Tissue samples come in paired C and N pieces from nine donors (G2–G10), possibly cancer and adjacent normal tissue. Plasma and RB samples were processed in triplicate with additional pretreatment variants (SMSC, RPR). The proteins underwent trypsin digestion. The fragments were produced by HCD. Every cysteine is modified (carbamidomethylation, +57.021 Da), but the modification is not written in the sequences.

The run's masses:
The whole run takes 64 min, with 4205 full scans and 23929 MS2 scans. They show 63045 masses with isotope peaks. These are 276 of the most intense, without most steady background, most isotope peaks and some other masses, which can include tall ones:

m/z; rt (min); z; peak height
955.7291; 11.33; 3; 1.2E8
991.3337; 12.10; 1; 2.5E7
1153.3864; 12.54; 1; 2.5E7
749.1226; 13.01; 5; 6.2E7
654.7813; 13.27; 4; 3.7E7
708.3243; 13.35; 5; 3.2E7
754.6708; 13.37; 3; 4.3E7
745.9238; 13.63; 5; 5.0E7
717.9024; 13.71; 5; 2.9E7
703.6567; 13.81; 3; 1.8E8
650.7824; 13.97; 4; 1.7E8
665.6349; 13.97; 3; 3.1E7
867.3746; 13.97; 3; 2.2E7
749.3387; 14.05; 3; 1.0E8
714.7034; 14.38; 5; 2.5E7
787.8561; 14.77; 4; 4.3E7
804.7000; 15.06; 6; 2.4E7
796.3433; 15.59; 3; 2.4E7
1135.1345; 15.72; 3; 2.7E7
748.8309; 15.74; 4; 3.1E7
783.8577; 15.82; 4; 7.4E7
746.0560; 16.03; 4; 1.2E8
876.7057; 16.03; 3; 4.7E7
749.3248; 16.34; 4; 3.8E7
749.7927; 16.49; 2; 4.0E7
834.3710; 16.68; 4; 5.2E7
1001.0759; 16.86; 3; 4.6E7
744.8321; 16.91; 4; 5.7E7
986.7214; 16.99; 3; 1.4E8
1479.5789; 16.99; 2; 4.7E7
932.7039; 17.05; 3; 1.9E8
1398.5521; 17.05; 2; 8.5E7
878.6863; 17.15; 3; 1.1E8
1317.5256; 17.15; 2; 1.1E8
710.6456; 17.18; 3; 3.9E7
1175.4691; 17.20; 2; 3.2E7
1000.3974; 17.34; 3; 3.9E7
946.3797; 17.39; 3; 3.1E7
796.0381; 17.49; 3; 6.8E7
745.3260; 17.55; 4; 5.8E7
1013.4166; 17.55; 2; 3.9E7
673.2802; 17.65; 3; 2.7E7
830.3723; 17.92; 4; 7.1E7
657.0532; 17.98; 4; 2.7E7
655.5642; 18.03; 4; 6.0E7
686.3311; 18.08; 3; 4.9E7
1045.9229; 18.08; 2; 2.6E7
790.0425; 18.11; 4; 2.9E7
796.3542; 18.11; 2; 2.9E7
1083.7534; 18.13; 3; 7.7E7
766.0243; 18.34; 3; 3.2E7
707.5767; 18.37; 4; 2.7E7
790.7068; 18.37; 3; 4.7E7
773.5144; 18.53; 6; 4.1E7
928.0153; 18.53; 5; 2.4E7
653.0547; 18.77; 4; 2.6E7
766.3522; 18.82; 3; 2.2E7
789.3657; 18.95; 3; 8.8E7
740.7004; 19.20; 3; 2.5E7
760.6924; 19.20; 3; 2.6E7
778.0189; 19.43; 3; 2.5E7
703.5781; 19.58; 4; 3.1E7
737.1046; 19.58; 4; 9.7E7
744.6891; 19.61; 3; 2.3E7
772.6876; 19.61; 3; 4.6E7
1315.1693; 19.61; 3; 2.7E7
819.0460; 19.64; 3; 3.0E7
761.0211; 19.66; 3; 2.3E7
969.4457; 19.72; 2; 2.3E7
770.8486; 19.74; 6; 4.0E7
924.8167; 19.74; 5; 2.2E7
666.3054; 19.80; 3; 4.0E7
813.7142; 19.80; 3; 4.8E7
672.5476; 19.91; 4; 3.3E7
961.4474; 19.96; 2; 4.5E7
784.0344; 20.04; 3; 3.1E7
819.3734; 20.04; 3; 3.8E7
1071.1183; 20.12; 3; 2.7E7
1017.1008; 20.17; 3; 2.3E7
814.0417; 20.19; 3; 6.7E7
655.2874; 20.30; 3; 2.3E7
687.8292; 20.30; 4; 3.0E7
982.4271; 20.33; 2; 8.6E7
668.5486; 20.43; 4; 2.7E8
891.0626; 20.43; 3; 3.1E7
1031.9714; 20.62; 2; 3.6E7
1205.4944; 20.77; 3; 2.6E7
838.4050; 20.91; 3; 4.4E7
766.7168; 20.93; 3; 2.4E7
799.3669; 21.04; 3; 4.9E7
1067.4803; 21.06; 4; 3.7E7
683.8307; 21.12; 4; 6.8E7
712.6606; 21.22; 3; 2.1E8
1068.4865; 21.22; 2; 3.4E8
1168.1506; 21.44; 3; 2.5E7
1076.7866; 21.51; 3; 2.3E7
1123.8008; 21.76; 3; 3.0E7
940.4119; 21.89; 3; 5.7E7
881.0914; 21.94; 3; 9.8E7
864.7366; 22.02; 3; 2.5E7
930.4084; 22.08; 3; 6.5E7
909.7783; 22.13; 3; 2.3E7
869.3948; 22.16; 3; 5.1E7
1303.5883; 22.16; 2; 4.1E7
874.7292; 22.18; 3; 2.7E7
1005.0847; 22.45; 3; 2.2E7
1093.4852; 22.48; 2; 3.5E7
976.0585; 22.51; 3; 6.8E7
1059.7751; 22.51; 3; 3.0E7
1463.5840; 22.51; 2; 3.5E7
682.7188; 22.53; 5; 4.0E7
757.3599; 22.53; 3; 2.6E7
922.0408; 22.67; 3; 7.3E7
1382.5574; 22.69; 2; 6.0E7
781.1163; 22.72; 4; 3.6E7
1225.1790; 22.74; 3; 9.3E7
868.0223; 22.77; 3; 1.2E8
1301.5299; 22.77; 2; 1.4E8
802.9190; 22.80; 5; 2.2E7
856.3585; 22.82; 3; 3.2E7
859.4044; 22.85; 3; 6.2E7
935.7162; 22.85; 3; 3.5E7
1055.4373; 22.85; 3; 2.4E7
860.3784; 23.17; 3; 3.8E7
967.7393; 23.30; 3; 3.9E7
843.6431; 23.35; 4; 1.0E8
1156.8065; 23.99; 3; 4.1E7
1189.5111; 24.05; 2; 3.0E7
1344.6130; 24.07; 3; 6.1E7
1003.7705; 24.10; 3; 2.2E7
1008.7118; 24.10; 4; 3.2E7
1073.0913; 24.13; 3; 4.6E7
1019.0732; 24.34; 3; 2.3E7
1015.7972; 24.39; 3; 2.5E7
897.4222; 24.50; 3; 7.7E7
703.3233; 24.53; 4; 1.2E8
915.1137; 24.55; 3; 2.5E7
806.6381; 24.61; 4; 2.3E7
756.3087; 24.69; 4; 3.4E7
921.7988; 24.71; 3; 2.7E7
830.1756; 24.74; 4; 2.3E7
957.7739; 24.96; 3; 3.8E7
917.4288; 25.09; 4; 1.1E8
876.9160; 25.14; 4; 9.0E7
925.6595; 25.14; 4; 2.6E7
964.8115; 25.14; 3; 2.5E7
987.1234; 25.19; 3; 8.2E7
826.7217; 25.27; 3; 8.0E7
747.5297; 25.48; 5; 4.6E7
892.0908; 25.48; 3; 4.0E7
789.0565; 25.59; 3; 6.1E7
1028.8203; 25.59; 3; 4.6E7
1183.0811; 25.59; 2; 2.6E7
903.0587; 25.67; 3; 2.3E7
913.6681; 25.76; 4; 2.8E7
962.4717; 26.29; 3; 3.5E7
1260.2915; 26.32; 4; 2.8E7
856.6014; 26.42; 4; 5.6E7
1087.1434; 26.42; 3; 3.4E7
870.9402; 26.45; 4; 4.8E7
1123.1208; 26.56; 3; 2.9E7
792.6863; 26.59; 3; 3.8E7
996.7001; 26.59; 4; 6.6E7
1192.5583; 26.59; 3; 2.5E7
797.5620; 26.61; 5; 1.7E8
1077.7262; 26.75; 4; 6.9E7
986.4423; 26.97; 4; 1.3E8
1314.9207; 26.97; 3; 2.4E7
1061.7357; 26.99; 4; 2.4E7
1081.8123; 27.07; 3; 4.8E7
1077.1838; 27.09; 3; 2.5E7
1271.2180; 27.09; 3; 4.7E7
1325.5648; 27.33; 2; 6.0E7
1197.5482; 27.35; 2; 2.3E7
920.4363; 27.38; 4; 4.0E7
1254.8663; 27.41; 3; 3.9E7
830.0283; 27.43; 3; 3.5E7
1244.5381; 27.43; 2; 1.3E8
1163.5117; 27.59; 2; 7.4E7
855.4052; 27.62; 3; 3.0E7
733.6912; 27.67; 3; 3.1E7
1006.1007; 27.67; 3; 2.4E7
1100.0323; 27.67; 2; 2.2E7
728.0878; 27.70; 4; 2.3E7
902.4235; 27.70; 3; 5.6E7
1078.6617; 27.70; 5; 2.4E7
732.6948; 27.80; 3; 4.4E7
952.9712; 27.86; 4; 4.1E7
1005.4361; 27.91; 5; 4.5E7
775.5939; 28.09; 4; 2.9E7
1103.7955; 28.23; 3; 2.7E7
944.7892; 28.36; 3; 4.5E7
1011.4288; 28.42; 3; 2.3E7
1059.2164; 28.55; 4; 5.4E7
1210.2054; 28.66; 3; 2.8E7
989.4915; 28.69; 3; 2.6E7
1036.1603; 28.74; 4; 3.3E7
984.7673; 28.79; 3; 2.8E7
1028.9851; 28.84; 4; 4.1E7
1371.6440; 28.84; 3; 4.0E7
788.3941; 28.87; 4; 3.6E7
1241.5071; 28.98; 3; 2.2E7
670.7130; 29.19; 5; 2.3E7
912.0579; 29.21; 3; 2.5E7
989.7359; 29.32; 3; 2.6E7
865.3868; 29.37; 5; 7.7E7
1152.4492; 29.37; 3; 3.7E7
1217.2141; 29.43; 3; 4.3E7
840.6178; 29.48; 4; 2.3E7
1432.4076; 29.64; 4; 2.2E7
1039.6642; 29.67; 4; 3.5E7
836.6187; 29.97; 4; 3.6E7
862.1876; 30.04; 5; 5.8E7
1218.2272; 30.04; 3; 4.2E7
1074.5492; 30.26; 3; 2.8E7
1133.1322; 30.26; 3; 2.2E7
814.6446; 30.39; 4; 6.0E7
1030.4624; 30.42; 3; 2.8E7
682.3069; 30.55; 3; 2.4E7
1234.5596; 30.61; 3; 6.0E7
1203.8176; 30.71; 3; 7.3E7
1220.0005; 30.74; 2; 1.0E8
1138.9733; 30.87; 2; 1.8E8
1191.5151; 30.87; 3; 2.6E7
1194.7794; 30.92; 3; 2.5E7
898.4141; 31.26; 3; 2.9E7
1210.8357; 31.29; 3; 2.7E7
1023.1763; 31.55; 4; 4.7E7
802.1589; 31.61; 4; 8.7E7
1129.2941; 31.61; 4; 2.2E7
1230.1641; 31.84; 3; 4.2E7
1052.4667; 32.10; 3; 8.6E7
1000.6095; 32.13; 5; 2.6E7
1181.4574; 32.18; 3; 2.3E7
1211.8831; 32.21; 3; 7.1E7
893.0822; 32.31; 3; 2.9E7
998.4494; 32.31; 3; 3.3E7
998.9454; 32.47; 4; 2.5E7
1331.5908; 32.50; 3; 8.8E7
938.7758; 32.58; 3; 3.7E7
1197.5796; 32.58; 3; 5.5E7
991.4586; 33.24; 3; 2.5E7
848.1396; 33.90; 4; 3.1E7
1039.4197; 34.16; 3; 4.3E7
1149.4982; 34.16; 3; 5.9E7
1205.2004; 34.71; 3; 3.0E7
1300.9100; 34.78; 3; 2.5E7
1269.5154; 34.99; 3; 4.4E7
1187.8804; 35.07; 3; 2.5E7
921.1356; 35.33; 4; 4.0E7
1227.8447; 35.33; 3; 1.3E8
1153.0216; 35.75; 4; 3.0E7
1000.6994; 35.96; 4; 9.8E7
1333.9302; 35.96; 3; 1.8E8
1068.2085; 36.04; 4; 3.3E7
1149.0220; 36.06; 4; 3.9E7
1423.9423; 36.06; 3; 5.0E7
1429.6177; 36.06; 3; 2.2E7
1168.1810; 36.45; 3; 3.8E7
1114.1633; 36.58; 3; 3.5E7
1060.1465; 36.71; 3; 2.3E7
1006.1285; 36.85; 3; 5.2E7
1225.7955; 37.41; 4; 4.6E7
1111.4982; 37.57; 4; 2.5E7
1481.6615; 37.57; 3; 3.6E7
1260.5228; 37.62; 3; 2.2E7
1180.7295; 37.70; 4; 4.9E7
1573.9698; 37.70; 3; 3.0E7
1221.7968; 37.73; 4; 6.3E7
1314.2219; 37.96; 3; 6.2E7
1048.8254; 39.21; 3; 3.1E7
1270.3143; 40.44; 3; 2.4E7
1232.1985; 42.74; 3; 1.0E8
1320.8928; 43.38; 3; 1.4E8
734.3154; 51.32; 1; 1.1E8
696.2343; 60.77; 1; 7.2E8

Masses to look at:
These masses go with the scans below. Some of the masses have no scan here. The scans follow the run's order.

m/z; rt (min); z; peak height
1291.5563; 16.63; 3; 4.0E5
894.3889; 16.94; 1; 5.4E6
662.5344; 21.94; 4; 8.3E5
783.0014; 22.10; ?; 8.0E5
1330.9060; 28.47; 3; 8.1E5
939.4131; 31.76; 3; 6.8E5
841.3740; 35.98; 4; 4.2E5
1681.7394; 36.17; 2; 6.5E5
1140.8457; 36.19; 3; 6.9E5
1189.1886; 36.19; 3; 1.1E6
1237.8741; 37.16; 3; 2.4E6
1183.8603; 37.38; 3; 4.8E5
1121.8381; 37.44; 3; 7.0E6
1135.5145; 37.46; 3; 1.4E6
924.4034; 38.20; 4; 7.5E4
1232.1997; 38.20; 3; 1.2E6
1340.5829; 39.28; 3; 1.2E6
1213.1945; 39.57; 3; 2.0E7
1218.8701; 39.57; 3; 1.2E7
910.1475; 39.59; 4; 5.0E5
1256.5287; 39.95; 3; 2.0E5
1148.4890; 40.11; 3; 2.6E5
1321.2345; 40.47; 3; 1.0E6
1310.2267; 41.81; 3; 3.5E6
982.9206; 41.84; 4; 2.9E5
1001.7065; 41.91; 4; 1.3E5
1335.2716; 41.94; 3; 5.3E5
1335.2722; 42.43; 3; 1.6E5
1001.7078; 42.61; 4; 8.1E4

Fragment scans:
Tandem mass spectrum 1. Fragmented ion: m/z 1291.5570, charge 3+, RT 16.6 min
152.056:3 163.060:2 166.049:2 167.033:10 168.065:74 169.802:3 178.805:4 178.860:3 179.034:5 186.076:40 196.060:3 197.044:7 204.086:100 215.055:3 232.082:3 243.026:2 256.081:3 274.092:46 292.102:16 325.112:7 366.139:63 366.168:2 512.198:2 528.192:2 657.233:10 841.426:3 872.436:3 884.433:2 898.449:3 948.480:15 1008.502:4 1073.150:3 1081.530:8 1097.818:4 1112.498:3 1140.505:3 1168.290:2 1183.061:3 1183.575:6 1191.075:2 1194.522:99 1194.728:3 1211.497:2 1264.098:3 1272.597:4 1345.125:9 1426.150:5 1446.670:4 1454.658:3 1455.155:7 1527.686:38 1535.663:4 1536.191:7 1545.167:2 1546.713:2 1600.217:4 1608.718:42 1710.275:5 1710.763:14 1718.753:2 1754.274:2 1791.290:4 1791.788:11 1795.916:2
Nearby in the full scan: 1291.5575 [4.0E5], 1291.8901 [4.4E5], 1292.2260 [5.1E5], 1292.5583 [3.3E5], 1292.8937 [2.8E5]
Annotated peaks: no assignments
Likeliest peptide: no peptide assigned

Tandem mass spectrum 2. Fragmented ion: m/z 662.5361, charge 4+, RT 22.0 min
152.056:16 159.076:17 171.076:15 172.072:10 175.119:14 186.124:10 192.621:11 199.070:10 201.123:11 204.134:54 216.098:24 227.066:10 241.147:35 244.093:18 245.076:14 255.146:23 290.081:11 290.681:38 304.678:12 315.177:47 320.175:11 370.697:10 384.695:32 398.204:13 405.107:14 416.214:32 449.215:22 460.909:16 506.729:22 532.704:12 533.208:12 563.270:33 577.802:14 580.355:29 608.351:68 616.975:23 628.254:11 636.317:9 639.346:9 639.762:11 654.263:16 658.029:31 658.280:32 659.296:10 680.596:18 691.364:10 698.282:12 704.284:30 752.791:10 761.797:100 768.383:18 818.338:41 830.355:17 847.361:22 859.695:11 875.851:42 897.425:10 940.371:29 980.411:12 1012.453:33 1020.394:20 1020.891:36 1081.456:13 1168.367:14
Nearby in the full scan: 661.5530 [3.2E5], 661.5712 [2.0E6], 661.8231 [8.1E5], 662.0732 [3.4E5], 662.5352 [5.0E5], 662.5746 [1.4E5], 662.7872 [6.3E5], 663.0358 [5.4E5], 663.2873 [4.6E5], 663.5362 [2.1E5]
Annotated peaks: 204.134 y2 +GK, 416.214 y4 +PD, 847.361 y8, 639.762 y11^2 +CRD, 704.284 y12^2 +E, 761.797 y13^2 +D, 818.338 y14^2 +I, 875.851 y15^2 +D, 940.371 y16^2 +E, 1020.394 y17^2 +C, 680.596 y17^3, 830.355 y21^3, 159.076 b2 +AS, 315.177 b3 +R, 255.146 b5^2 +PP, 608.351 b6 +V, 304.678 b6^2, 768.383 b7 +C, 384.695 b7^2, 897.425 b8 +E, 449.215 b8^2, 1012.453 b9 +D, 506.729 b9^2, 563.270 b10^2 +I, 186.124 y2-H2O, 398.204 y4-H2O, 752.791 y13-H2O^2, 580.355 a6, 658.029 parent-H2O^4, 658.280 parent-NH3^4, 227.066 int(ED-H2O), 245.076 int(ED), 290.081 int(CE), 405.107 int(CED), 698.282 int(PPVCED), 1020.891 y17^2 13C
Likeliest peptide: ASRPPVCEDIDECRDPSSCPDGK - 0.99

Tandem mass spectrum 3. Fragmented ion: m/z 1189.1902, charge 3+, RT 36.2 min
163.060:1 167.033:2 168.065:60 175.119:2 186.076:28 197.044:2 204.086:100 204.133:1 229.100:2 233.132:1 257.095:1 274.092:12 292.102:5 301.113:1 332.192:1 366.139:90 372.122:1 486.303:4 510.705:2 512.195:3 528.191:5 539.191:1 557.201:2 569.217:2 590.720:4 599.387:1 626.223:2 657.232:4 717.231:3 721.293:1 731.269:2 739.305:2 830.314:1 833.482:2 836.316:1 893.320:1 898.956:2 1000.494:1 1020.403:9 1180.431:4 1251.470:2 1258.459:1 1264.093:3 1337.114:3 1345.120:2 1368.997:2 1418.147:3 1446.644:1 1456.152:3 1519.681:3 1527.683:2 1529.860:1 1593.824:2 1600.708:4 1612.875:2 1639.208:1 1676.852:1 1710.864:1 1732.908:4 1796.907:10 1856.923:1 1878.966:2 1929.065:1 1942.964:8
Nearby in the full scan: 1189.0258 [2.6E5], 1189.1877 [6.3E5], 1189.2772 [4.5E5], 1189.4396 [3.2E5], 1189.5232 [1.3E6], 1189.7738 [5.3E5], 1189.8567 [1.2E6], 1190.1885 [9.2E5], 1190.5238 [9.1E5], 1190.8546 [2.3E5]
Annotated peaks: 175.119 y1 +R, 486.303 y4 +PTL, 599.387 y5 +L, 833.482 y7 +SF, 233.132 a2, 168.065 HexNAc-2H2O oxonium, 186.076 HexNAc-H2O oxonium, 204.086 HexNAc oxonium, 366.139 HexHexNAc oxonium, 512.195 HexHexNAcFuc oxonium, 528.191 Hex2HexNAc oxonium, 898.956 Y1^2, 1000.494 Y2^2, 1593.824 Y0, 1796.907 Y1, 1942.964 Y1+Fuc, 301.113 int(ENG)
Likeliest peptide: M(+15.99)IENGSLSFLPTLR carrying about 1972 Da of N-glycan of unsettled composition - 0.90

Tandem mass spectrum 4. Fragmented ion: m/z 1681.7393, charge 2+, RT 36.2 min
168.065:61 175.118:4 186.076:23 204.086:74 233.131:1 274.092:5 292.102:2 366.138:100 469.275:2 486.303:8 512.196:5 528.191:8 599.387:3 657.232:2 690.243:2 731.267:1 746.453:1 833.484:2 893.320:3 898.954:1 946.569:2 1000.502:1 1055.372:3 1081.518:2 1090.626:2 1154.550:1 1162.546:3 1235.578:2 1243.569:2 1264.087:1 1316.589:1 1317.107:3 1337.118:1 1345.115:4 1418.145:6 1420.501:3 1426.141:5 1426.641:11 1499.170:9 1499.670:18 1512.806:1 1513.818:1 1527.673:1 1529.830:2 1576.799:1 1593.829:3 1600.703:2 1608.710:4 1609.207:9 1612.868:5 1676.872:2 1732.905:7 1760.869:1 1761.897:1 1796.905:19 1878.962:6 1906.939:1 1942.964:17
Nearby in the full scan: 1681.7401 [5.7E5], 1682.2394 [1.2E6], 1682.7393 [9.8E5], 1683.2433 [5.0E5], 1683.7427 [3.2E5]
Annotated peaks: 175.118 y1 +R, 486.303 y4 +PTL, 599.387 y5 +L, 746.453 y6 +F, 833.484 y7 +S, 946.569 y8 +L, 1090.626 y10 +GS, 469.275 y4-NH3, 233.131 a2, 168.065 HexNAc-2H2O oxonium, 186.076 HexNAc-H2O oxonium, 204.086 HexNAc oxonium, 366.138 HexHexNAc oxonium, 512.196 HexHexNAcFuc oxonium, 528.191 Hex2HexNAc oxonium, 898.954 Y1^2, 1000.502 Y2^2, 1081.518 Y3^2, 1162.546 Y4^2, 1243.569 Y5^2, 1593.829 Y0, 1796.905 Y1, 1942.964 Y1+Fuc
Likeliest peptide: M(+15.99)IENGSLSFLPTLR, glycosylated (about 1769 Da of glycan, composition uncertain) - 0.90

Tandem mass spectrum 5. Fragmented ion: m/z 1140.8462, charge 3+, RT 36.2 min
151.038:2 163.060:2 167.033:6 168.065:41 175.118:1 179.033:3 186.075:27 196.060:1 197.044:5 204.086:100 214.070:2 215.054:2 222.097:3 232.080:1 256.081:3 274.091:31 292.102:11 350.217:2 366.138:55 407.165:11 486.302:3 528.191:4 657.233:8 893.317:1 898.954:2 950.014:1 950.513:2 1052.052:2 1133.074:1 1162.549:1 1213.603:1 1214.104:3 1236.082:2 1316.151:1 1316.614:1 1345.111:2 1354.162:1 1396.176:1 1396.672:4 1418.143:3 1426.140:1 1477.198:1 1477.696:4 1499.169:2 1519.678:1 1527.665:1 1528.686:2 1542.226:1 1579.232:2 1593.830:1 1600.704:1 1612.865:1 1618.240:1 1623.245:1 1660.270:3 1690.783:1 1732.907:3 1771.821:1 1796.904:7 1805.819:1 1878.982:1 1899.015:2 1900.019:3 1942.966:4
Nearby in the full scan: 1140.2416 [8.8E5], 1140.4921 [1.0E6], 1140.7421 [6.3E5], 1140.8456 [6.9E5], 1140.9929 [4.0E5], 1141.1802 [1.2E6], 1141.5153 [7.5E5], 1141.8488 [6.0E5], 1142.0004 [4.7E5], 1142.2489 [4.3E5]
Annotated peaks: no assignments
Likeliest peptide: none found

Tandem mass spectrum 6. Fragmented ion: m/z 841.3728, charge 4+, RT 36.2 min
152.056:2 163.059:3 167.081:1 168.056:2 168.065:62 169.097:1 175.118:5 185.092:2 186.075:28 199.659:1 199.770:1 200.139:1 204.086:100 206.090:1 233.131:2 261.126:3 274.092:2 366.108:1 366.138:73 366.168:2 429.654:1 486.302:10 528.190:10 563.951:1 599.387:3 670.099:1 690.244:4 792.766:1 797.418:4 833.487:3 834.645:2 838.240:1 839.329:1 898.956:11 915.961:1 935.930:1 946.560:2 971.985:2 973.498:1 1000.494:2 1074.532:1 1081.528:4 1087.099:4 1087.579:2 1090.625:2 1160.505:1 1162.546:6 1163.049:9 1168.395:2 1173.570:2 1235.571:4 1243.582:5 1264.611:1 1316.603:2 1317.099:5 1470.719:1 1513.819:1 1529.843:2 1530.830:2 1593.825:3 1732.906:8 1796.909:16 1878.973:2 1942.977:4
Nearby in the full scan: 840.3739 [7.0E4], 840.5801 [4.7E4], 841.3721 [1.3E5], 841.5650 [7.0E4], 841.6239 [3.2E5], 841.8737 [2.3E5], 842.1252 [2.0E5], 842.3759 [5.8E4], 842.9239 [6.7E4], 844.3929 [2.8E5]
Annotated peaks: 175.118 y1 +R, 486.302 y4 +PTL, 599.387 y5 +L, 833.487 y7 +SF, 946.560 y8 +L, 1090.625 y10 +GS, 261.126 b2 +M(+15.99)I, 233.131 a2, 168.065 HexNAc-2H2O oxonium, 186.075 HexNAc-H2O oxonium, 204.086 HexNAc oxonium, 366.138 HexHexNAc oxonium, 528.190 Hex2HexNAc oxonium, 797.418 Y0^2, 898.956 Y1^2, 971.985 Y1+Fuc^2, 1000.494 Y2^2, 1081.528 Y3^2, 1162.546 Y4^2, 1243.582 Y5^2, 1593.825 Y0, 1796.909 Y1, 1942.977 Y1+Fuc, 1163.049 Y4^2 13C
Likeliest peptide: M(+15.99)IEN(+1768.64)GSLSFLPTLR - 0.90

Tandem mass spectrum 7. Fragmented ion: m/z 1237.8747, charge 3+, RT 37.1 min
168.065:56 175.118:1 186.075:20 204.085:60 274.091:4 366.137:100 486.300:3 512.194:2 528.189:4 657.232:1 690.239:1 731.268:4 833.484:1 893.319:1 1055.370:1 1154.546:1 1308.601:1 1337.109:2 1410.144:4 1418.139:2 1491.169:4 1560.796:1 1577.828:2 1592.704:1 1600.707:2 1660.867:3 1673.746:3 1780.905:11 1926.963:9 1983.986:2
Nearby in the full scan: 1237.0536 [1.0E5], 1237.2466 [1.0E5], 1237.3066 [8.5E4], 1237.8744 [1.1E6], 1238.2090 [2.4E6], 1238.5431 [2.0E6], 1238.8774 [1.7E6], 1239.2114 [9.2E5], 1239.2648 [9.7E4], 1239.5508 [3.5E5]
Annotated peaks: no assignments
Likeliest peptide: no reliable match

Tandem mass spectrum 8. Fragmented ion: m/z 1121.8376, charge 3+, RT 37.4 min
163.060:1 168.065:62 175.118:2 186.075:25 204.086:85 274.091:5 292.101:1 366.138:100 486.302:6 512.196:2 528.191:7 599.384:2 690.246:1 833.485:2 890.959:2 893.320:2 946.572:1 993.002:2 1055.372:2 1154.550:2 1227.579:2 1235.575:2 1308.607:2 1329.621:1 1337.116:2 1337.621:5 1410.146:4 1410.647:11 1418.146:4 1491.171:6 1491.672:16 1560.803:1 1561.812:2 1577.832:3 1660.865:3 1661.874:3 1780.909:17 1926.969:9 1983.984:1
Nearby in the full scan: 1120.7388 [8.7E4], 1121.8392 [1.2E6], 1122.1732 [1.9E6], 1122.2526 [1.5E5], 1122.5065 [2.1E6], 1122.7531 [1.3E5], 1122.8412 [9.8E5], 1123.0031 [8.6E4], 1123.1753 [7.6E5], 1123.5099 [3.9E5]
Annotated peaks: 175.118 y1 +R, 486.302 y4 +PTL, 599.384 y5 +L, 833.485 y7 +SF, 946.572 y8 +L, 168.065 HexNAc-2H2O oxonium, 186.075 HexNAc-H2O oxonium, 204.086 HexNAc oxonium, 366.138 HexHexNAc oxonium, 528.191 Hex2HexNAc oxonium, 890.959 Y1^2, 1154.550 Y4^2, 1235.575 Y5^2, 1577.832 Y0, 1780.909 Y1, 1983.984 Y2
Likeliest peptide: MIENGSLSFLPTLR carrying about 1785 Da of N-glycan of unsettled composition, taking the precursor as the M+1 isotope peak - 0.90

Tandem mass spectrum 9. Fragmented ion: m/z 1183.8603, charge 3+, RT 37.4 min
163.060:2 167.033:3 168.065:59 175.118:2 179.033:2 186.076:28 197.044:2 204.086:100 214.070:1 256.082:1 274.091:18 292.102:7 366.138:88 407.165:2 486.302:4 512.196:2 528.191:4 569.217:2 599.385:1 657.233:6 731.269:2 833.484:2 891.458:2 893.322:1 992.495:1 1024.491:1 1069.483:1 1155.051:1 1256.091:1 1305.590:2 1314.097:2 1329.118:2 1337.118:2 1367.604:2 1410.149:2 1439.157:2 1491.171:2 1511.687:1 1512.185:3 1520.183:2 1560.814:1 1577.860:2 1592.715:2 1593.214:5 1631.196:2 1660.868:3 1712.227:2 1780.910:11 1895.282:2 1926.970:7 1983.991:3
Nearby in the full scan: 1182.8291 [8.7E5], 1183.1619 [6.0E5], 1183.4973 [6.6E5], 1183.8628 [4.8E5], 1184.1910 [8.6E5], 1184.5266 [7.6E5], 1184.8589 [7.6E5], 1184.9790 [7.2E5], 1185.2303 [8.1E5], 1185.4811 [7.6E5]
Annotated peaks: 175.118 y1 +R, 486.302 y4 +PTL, 599.385 y5 +L, 833.484 y7 +SF, 168.065 HexNAc-2H2O oxonium, 186.076 HexNAc-H2O oxonium, 204.086 HexNAc oxonium, 366.138 HexHexNAc oxonium, 512.196 HexHexNAcFuc oxonium, 528.191 Hex2HexNAc oxonium, 992.495 Y2^2, 1577.860 Y0, 1780.910 Y1, 1926.970 Y1+Fuc, 1983.991 Y2
Likeliest peptide: MIENGSLSFLPTLR with an N-glycan of about 1972 Da, composition not settled - 0.90

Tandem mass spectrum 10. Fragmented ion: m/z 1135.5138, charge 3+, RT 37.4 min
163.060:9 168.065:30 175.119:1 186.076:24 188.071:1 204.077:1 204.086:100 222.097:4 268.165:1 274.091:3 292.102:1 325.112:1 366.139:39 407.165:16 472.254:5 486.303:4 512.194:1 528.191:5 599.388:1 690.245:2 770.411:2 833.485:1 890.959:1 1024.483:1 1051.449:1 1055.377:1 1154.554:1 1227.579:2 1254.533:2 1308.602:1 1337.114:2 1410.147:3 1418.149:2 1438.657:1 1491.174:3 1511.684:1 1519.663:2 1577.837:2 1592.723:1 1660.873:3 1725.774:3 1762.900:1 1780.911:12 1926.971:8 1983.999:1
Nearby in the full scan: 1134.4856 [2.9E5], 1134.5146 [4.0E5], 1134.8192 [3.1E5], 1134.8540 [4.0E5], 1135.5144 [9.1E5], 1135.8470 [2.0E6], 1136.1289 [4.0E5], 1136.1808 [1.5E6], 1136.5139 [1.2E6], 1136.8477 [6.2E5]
Annotated peaks: 175.119 y1 +R, 486.303 y4 +PTL, 599.388 y5 +L, 833.485 y7 +SF, 168.065 HexNAc-2H2O oxonium, 186.076 HexNAc-H2O oxonium, 204.086 HexNAc oxonium, 366.139 HexHexNAc oxonium, 528.191 Hex2HexNAc oxonium, 890.959 Y1^2, 1154.554 Y4^2, 1577.837 Y0, 1780.911 Y1, 1983.999 Y2
Likeliest peptide: MIENGSLSFLPTLR with an N-glycan of about 1826 Da, composition not settled, taking the precursor as the M+1 isotope peak - 0.90

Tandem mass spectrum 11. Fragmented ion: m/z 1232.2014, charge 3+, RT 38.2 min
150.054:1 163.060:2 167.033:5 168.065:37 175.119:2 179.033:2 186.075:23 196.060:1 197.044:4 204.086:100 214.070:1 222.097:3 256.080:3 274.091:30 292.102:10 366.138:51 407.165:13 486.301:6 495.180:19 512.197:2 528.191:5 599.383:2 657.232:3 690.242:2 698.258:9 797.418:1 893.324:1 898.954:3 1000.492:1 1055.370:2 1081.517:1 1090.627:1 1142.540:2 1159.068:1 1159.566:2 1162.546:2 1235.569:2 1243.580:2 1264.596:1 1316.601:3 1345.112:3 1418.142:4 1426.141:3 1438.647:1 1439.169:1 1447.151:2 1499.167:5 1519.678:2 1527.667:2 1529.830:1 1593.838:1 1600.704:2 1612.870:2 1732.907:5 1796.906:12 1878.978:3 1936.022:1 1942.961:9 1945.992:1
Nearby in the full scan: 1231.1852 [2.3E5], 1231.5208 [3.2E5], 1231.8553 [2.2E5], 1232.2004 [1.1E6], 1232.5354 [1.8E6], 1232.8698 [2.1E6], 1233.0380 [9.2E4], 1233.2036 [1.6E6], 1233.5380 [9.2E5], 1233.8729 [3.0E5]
Annotated peaks: 175.119 y1 +R, 486.301 y4 +PTL, 599.383 y5 +L, 1090.627 y10, 168.065 HexNAc-2H2O oxonium, 186.075 HexNAc-H2O oxonium, 204.086 HexNAc oxonium, 274.091 NeuAc-H2O oxonium, 292.102 NeuAc oxonium, 366.138 HexHexNAc oxonium, 512.197 HexHexNAcFuc oxonium, 528.191 Hex2HexNAc oxonium, 657.232 HexHexNAcNeuAc oxonium, 797.418 Y0^2, 898.954 Y1^2, 1000.492 Y2^2, 1081.517 Y3^2, 1162.546 Y4^2, 1243.580 Y5^2, 1593.838 Y0, 1796.906 Y1, 1942.961 Y1+Fuc
Likeliest peptide: M(+15.99)IEN(+2100.76)GSLSFLPTLR - 0.90

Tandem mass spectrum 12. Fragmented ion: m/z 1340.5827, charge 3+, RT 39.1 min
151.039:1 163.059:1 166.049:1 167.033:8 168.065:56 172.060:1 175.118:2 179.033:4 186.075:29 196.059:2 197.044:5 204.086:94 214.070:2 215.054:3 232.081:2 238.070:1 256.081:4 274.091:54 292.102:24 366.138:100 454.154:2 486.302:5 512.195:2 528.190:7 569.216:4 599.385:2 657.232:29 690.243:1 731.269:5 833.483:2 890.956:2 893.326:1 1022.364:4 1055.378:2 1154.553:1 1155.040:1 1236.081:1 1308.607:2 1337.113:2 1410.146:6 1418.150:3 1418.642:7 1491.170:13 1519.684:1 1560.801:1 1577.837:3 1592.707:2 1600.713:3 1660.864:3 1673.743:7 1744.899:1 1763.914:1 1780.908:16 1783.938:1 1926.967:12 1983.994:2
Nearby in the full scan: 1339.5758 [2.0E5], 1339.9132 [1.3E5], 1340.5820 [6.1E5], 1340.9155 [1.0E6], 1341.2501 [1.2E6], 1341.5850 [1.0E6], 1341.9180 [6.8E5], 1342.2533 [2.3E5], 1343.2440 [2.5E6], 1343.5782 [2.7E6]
Annotated peaks: 175.118 y1 +R, 486.302 y4 +PTL, 599.385 y5 +L, 833.483 y7 +SF, 168.065 HexNAc-2H2O oxonium, 186.075 HexNAc-H2O oxonium, 204.086 HexNAc oxonium, 366.138 HexHexNAc oxonium, 512.195 HexHexNAcFuc oxonium, 528.190 Hex2HexNAc oxonium, 890.956 Y1^2, 1154.553 Y4^2, 1577.837 Y0, 1780.908 Y1, 1926.967 Y1+Fuc, 1983.994 Y2
Likeliest peptide: MIENGSLSFLPTLR with an N-glycan of about 2442 Da, composition not settled - 0.90

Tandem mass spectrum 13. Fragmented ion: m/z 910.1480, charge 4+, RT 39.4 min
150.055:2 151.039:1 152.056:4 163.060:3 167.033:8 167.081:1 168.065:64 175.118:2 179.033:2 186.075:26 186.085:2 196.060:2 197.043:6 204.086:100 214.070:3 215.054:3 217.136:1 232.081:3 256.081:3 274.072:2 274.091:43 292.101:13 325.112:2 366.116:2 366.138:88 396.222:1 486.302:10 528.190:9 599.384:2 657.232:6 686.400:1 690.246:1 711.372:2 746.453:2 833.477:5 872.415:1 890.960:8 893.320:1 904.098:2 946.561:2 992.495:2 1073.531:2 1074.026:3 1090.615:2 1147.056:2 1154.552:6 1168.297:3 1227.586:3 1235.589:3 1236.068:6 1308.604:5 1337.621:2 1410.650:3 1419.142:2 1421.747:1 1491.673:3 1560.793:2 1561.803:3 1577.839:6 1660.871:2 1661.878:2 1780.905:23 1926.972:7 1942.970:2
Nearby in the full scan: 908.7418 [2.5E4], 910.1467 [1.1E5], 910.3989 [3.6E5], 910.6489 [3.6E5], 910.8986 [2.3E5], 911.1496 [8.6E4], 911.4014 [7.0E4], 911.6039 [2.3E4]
Annotated peaks: 175.118 y1 +R, 486.302 y4 +PTL, 599.384 y5 +L, 746.453 y6 +F, 833.477 y7 +S, 946.561 y8 +L, 1090.615 y10 +GS, 168.065 HexNAc-2H2O oxonium, 186.075 HexNAc-H2O oxonium, 204.086 HexNAc oxonium, 274.091 NeuAc-H2O oxonium, 292.101 NeuAc oxonium, 366.138 HexHexNAc oxonium, 528.190 Hex2HexNAc oxonium, 657.232 HexHexNAcNeuAc oxonium, 1073.531 Y2+Fuc^2, 1942.970 Y1+Fuc, 1074.026 Y2+Fuc^2 13C
Likeliest peptide: M(+15.99)IENGSLSFLPTLR plus an N-glycan near 2044 Da; its composition is open - 0.90

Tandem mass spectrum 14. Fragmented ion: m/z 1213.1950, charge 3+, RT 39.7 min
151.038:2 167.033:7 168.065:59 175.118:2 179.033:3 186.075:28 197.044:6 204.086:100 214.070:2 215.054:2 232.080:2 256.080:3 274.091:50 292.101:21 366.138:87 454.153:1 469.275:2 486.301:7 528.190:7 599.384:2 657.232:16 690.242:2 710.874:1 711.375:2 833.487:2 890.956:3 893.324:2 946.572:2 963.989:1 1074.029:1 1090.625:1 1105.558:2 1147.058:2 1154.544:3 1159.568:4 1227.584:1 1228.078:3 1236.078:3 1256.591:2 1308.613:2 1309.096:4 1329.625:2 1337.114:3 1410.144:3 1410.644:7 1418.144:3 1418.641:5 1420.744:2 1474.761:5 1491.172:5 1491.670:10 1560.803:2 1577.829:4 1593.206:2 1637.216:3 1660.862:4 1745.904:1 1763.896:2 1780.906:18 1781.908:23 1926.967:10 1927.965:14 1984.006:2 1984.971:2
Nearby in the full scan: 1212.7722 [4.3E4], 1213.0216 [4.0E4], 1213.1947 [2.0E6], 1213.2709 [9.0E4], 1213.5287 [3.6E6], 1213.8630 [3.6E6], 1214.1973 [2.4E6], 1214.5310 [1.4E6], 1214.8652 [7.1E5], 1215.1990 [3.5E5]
Annotated peaks: no assignments
Likeliest peptide: no confident match

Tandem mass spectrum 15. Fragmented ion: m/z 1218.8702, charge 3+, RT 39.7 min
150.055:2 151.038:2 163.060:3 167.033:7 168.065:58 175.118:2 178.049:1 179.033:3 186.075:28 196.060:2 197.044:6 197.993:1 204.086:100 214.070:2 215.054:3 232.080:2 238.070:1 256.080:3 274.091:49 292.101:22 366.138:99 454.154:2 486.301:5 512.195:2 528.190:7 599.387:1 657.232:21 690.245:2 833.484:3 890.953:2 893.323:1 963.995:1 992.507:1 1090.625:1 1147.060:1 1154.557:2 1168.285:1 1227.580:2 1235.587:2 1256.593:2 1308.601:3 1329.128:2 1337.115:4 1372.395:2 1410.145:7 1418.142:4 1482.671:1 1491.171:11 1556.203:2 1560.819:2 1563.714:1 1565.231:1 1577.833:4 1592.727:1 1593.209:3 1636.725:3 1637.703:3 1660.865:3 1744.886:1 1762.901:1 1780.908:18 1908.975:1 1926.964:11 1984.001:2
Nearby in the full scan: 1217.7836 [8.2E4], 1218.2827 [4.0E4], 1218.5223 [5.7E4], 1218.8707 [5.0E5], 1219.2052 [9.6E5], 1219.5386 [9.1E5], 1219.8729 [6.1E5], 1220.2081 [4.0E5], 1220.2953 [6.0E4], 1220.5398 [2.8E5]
Annotated peaks: no assignments
Likeliest peptide: unknown

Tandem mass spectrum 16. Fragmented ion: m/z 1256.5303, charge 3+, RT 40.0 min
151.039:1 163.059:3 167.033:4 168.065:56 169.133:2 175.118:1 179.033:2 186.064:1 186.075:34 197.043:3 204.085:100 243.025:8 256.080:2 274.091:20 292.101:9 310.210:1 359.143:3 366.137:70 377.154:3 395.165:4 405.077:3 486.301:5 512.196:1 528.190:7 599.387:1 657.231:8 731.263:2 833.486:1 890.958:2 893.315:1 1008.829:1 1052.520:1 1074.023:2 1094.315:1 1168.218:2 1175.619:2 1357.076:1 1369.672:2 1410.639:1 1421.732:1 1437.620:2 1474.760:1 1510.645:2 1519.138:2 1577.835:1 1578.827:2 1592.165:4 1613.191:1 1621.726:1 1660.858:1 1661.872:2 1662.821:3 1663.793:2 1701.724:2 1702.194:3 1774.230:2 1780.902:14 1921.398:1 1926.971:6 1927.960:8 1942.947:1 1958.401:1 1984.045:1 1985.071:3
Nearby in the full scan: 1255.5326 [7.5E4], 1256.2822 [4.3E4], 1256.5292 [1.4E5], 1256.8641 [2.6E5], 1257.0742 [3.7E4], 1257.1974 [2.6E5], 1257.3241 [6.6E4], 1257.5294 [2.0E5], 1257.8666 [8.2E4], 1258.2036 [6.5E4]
Annotated peaks: 175.118 y1 +R, 486.301 y4 +PTL, 599.387 y5 +L, 833.486 y7 +SF, 168.065 HexNAc-2H2O oxonium, 186.075 HexNAc-H2O oxonium, 204.085 HexNAc oxonium, 366.137 HexHexNAc oxonium, 528.190 Hex2HexNAc oxonium, 890.958 Y1^2, 1577.835 Y0, 1780.902 Y1, 1578.827 Y0 13C
Likeliest peptide: MIENGSLSFLPTLR plus an N-glycan near 2189 Da; its composition is open, taking the precursor as the M+1 isotope peak - 0.90

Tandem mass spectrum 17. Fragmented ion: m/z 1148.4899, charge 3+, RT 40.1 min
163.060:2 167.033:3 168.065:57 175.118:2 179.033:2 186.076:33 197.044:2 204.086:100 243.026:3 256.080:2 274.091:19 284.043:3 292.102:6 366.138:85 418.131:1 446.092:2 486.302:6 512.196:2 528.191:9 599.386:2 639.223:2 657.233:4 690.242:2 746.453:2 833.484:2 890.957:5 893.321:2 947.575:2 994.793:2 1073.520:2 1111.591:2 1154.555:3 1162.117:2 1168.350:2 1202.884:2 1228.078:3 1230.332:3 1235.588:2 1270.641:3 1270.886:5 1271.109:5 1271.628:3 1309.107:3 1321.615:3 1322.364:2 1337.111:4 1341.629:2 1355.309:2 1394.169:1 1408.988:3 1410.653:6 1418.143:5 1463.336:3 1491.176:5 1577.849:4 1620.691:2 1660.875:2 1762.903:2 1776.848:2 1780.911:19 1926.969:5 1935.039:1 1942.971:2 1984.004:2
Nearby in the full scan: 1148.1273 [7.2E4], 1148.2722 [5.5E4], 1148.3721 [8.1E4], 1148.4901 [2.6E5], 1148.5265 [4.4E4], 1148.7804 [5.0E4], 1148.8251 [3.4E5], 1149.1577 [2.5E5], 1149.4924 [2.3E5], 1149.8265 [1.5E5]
Annotated peaks: 175.118 y1 +R, 486.302 y4 +PTL, 599.386 y5 +L, 746.453 y6 +F, 833.484 y7 +S, 168.065 HexNAc-2H2O oxonium, 186.076 HexNAc-H2O oxonium, 204.086 HexNAc oxonium, 366.138 HexHexNAc oxonium, 528.191 Hex2HexNAc oxonium, 890.957 Y1^2, 1073.520 Y3^2, 1154.555 Y4^2, 1780.911 Y1, 1984.004 Y2
Likeliest peptide: MIENGSLSFLPTLR with an N-glycan of about 1865 Da, composition not settled, taking the precursor as the M+1 isotope peak - 0.90

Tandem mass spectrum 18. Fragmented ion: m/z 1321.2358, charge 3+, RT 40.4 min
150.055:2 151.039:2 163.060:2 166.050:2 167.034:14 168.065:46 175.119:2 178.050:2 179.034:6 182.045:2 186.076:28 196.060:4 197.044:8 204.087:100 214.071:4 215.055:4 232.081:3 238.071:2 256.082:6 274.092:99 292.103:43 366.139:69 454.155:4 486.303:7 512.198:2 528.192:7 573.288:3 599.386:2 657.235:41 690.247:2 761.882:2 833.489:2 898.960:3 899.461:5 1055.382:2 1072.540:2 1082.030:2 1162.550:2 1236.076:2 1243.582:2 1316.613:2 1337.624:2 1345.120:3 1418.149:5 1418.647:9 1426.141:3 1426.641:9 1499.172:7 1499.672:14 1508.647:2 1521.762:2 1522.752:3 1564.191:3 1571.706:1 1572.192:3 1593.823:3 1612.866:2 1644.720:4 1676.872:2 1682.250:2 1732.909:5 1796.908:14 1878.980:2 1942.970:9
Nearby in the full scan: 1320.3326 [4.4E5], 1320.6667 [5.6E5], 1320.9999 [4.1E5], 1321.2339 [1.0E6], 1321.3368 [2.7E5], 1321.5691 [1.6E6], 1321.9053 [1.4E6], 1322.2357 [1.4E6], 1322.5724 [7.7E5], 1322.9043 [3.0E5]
Annotated peaks: 175.119 y1 +R, 486.303 y4 +PTL, 599.386 y5 +L, 833.489 y7 +SF, 168.065 HexNAc-2H2O oxonium, 186.076 HexNAc-H2O oxonium, 204.087 HexNAc oxonium, 274.092 NeuAc-H2O oxonium, 292.103 NeuAc oxonium, 366.139 HexHexNAc oxonium, 512.198 HexHexNAcFuc oxonium, 528.192 Hex2HexNAc oxonium, 657.235 HexHexNAcNeuAc oxonium, 898.960 Y1^2, 1162.550 Y4^2, 1243.582 Y5^2, 1593.823 Y0, 1796.908 Y1, 1942.970 Y1+Fuc, 899.461 Y1^2 13C
Likeliest peptide: M(+15.99)IENGSLSFLPTLR with an N-glycan of about 2368 Da, composition not settled - 0.90

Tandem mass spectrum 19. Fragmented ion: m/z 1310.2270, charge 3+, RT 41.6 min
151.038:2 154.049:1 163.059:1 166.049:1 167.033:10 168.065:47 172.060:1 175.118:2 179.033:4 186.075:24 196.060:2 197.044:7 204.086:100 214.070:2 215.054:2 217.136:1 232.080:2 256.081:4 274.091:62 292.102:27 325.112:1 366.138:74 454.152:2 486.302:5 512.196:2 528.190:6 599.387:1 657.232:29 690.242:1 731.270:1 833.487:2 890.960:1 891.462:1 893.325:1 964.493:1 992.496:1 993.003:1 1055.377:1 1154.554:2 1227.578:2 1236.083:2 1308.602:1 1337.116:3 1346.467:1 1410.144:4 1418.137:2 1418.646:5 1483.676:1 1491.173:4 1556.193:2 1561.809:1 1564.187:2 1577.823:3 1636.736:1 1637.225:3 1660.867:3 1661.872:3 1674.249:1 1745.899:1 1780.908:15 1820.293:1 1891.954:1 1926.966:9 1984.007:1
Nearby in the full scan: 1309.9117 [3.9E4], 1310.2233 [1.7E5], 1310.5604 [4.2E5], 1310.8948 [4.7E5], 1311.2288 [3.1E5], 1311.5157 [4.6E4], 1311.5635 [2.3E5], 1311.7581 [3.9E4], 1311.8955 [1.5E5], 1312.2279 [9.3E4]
Annotated peaks: 175.118 y1 +R, 486.302 y4 +PTL, 599.387 y5 +L, 833.487 y7 +SF, 217.136 a2, 168.065 HexNAc-2H2O oxonium, 186.075 HexNAc-H2O oxonium, 204.086 HexNAc oxonium, 274.091 NeuAc-H2O oxonium, 292.102 NeuAc oxonium, 366.138 HexHexNAc oxonium, 512.196 HexHexNAcFuc oxonium, 528.190 Hex2HexNAc oxonium, 657.232 HexHexNAcNeuAc oxonium, 890.960 Y1^2, 992.496 Y2^2, 1154.554 Y4^2, 1577.823 Y0, 1780.908 Y1, 1926.966 Y1+Fuc, 1984.007 Y2, 891.462 Y1^2 13C, 993.003 Y2^2 13C
Likeliest peptide: MIEN(+2350.83)GSLSFLPTLR - 0.90

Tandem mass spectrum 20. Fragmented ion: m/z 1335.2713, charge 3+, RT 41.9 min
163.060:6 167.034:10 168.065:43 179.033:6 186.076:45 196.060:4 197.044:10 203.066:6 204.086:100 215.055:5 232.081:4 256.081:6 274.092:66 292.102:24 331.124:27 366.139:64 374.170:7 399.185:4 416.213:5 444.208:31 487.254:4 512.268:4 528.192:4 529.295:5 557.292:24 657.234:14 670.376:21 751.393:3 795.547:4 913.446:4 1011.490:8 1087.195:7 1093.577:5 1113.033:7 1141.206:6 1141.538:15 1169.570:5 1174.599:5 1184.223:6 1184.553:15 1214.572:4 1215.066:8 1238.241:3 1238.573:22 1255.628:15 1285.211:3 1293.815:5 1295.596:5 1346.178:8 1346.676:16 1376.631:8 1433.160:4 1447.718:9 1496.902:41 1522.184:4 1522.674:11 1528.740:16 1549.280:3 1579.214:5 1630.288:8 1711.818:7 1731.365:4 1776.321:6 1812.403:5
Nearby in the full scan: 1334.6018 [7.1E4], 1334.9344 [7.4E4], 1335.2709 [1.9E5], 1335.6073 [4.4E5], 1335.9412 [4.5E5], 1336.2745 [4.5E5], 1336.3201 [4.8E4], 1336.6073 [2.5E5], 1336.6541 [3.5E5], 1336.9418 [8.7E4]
Annotated peaks: no assignments
Likeliest peptide: no confident match

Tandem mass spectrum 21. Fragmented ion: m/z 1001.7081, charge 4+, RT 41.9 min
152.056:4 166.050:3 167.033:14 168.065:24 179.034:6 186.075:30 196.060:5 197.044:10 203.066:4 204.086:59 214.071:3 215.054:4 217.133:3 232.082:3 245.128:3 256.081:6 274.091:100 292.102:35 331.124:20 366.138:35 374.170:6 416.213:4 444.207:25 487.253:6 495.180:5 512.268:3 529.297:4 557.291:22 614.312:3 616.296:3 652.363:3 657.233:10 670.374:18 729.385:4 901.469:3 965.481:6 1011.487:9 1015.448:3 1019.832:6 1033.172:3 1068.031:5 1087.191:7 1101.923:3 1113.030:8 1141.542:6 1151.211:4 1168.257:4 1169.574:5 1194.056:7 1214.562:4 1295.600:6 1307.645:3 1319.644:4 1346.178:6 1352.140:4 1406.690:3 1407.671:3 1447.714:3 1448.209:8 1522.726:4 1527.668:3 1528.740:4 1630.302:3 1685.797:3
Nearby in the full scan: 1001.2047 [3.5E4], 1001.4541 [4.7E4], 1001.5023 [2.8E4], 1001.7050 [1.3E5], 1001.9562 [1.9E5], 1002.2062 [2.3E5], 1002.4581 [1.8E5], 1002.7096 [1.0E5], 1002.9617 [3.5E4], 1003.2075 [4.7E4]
Annotated peaks: no assignments
Likeliest peptide: unassigned

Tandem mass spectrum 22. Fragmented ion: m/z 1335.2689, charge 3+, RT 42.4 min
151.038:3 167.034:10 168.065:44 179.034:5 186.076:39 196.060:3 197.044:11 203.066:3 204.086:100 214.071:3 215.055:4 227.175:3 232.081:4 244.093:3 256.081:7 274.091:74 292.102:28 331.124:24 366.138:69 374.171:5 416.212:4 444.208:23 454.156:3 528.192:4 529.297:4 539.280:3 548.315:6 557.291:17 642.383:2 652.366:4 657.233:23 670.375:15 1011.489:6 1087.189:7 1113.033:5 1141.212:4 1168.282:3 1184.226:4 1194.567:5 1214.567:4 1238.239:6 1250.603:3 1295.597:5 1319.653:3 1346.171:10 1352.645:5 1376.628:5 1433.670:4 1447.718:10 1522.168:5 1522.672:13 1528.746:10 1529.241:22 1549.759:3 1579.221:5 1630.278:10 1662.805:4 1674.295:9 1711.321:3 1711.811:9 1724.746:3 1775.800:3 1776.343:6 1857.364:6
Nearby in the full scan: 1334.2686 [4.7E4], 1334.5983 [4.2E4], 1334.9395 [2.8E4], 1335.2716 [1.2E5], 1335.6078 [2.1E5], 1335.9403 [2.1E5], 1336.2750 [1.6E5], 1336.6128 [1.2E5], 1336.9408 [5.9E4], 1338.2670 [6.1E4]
Annotated peaks: no assignments
Likeliest peptide: no peptide assigned

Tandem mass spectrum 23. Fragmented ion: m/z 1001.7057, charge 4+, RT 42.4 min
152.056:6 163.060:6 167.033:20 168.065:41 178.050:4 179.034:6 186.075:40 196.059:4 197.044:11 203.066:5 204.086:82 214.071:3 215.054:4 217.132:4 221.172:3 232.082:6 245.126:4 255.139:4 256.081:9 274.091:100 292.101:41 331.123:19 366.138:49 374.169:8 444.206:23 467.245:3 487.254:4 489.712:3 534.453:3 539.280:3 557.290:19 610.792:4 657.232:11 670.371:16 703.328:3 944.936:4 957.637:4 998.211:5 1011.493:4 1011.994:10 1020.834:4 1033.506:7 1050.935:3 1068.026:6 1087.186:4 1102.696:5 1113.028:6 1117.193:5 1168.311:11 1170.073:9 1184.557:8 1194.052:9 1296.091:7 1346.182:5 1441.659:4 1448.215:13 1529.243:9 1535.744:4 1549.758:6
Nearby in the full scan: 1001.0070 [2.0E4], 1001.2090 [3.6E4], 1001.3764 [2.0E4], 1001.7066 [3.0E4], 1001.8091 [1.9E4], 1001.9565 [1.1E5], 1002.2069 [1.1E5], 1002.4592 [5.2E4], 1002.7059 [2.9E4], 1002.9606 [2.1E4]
Annotated peaks: no assignments
Likeliest peptide: none found

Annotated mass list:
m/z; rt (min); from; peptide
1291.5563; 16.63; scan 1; unassigned
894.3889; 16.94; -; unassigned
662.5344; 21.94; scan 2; ASRPPVCEDIDECRDPSSCPDGK
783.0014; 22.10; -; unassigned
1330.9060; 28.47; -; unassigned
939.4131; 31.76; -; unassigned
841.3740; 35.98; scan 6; M(+15.99)IEN(+1768.64)GSLSFLPTLR
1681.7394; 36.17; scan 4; M(+15.99)IENGSLSFLPTLR, glycosylated (about 1769 Da of glycan, composition uncertain)
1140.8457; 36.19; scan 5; unassigned
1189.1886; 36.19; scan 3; M(+15.99)IENGSLSFLPTLR plus an N-glycan near 1972 Da; its composition is open
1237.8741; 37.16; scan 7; unassigned
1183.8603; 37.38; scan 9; MIENGSLSFLPTLR with an N-glycan of about 1972 Da, composition not settled
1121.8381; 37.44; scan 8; MIENGSLSFLPTLR plus an N-glycan near 1785 Da; its composition is open, taking the precursor as the M+1 isotope peak
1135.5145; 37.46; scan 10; MIENGSLSFLPTLR carrying about 1826 Da of N-glycan of unsettled composition, taking the precursor as the M+1 isotope peak
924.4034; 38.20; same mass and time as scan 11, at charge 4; M(+15.99)IEN(+2100.76)GSLSFLPTLR
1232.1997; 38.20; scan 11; M(+15.99)IEN(+2100.76)GSLSFLPTLR
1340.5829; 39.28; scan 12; MIENGSLSFLPTLR, glycosylated (about 2442 Da of glycan, composition uncertain)
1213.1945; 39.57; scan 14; unassigned
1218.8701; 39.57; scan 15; unassigned
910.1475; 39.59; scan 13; M(+15.99)IENGSLSFLPTLR plus an N-glycan near 2044 Da; its composition is open
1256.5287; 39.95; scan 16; MIENGSLSFLPTLR plus an N-glycan near 2189 Da; its composition is open, taking the precursor as the M+1 isotope peak
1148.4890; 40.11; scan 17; MIENGSLSFLPTLR plus an N-glycan near 1865 Da; its composition is open, taking the precursor as the M+1 isotope peak
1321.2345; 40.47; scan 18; M(+15.99)IENGSLSFLPTLR plus an N-glycan near 2368 Da; its composition is open
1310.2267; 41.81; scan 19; MIEN(+2350.83)GSLSFLPTLR
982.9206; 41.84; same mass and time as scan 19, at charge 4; MIEN(+2350.83)GSLSFLPTLR
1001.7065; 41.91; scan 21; unassigned
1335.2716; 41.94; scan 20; unassigned
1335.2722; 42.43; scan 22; unassigned
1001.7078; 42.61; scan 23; unassigned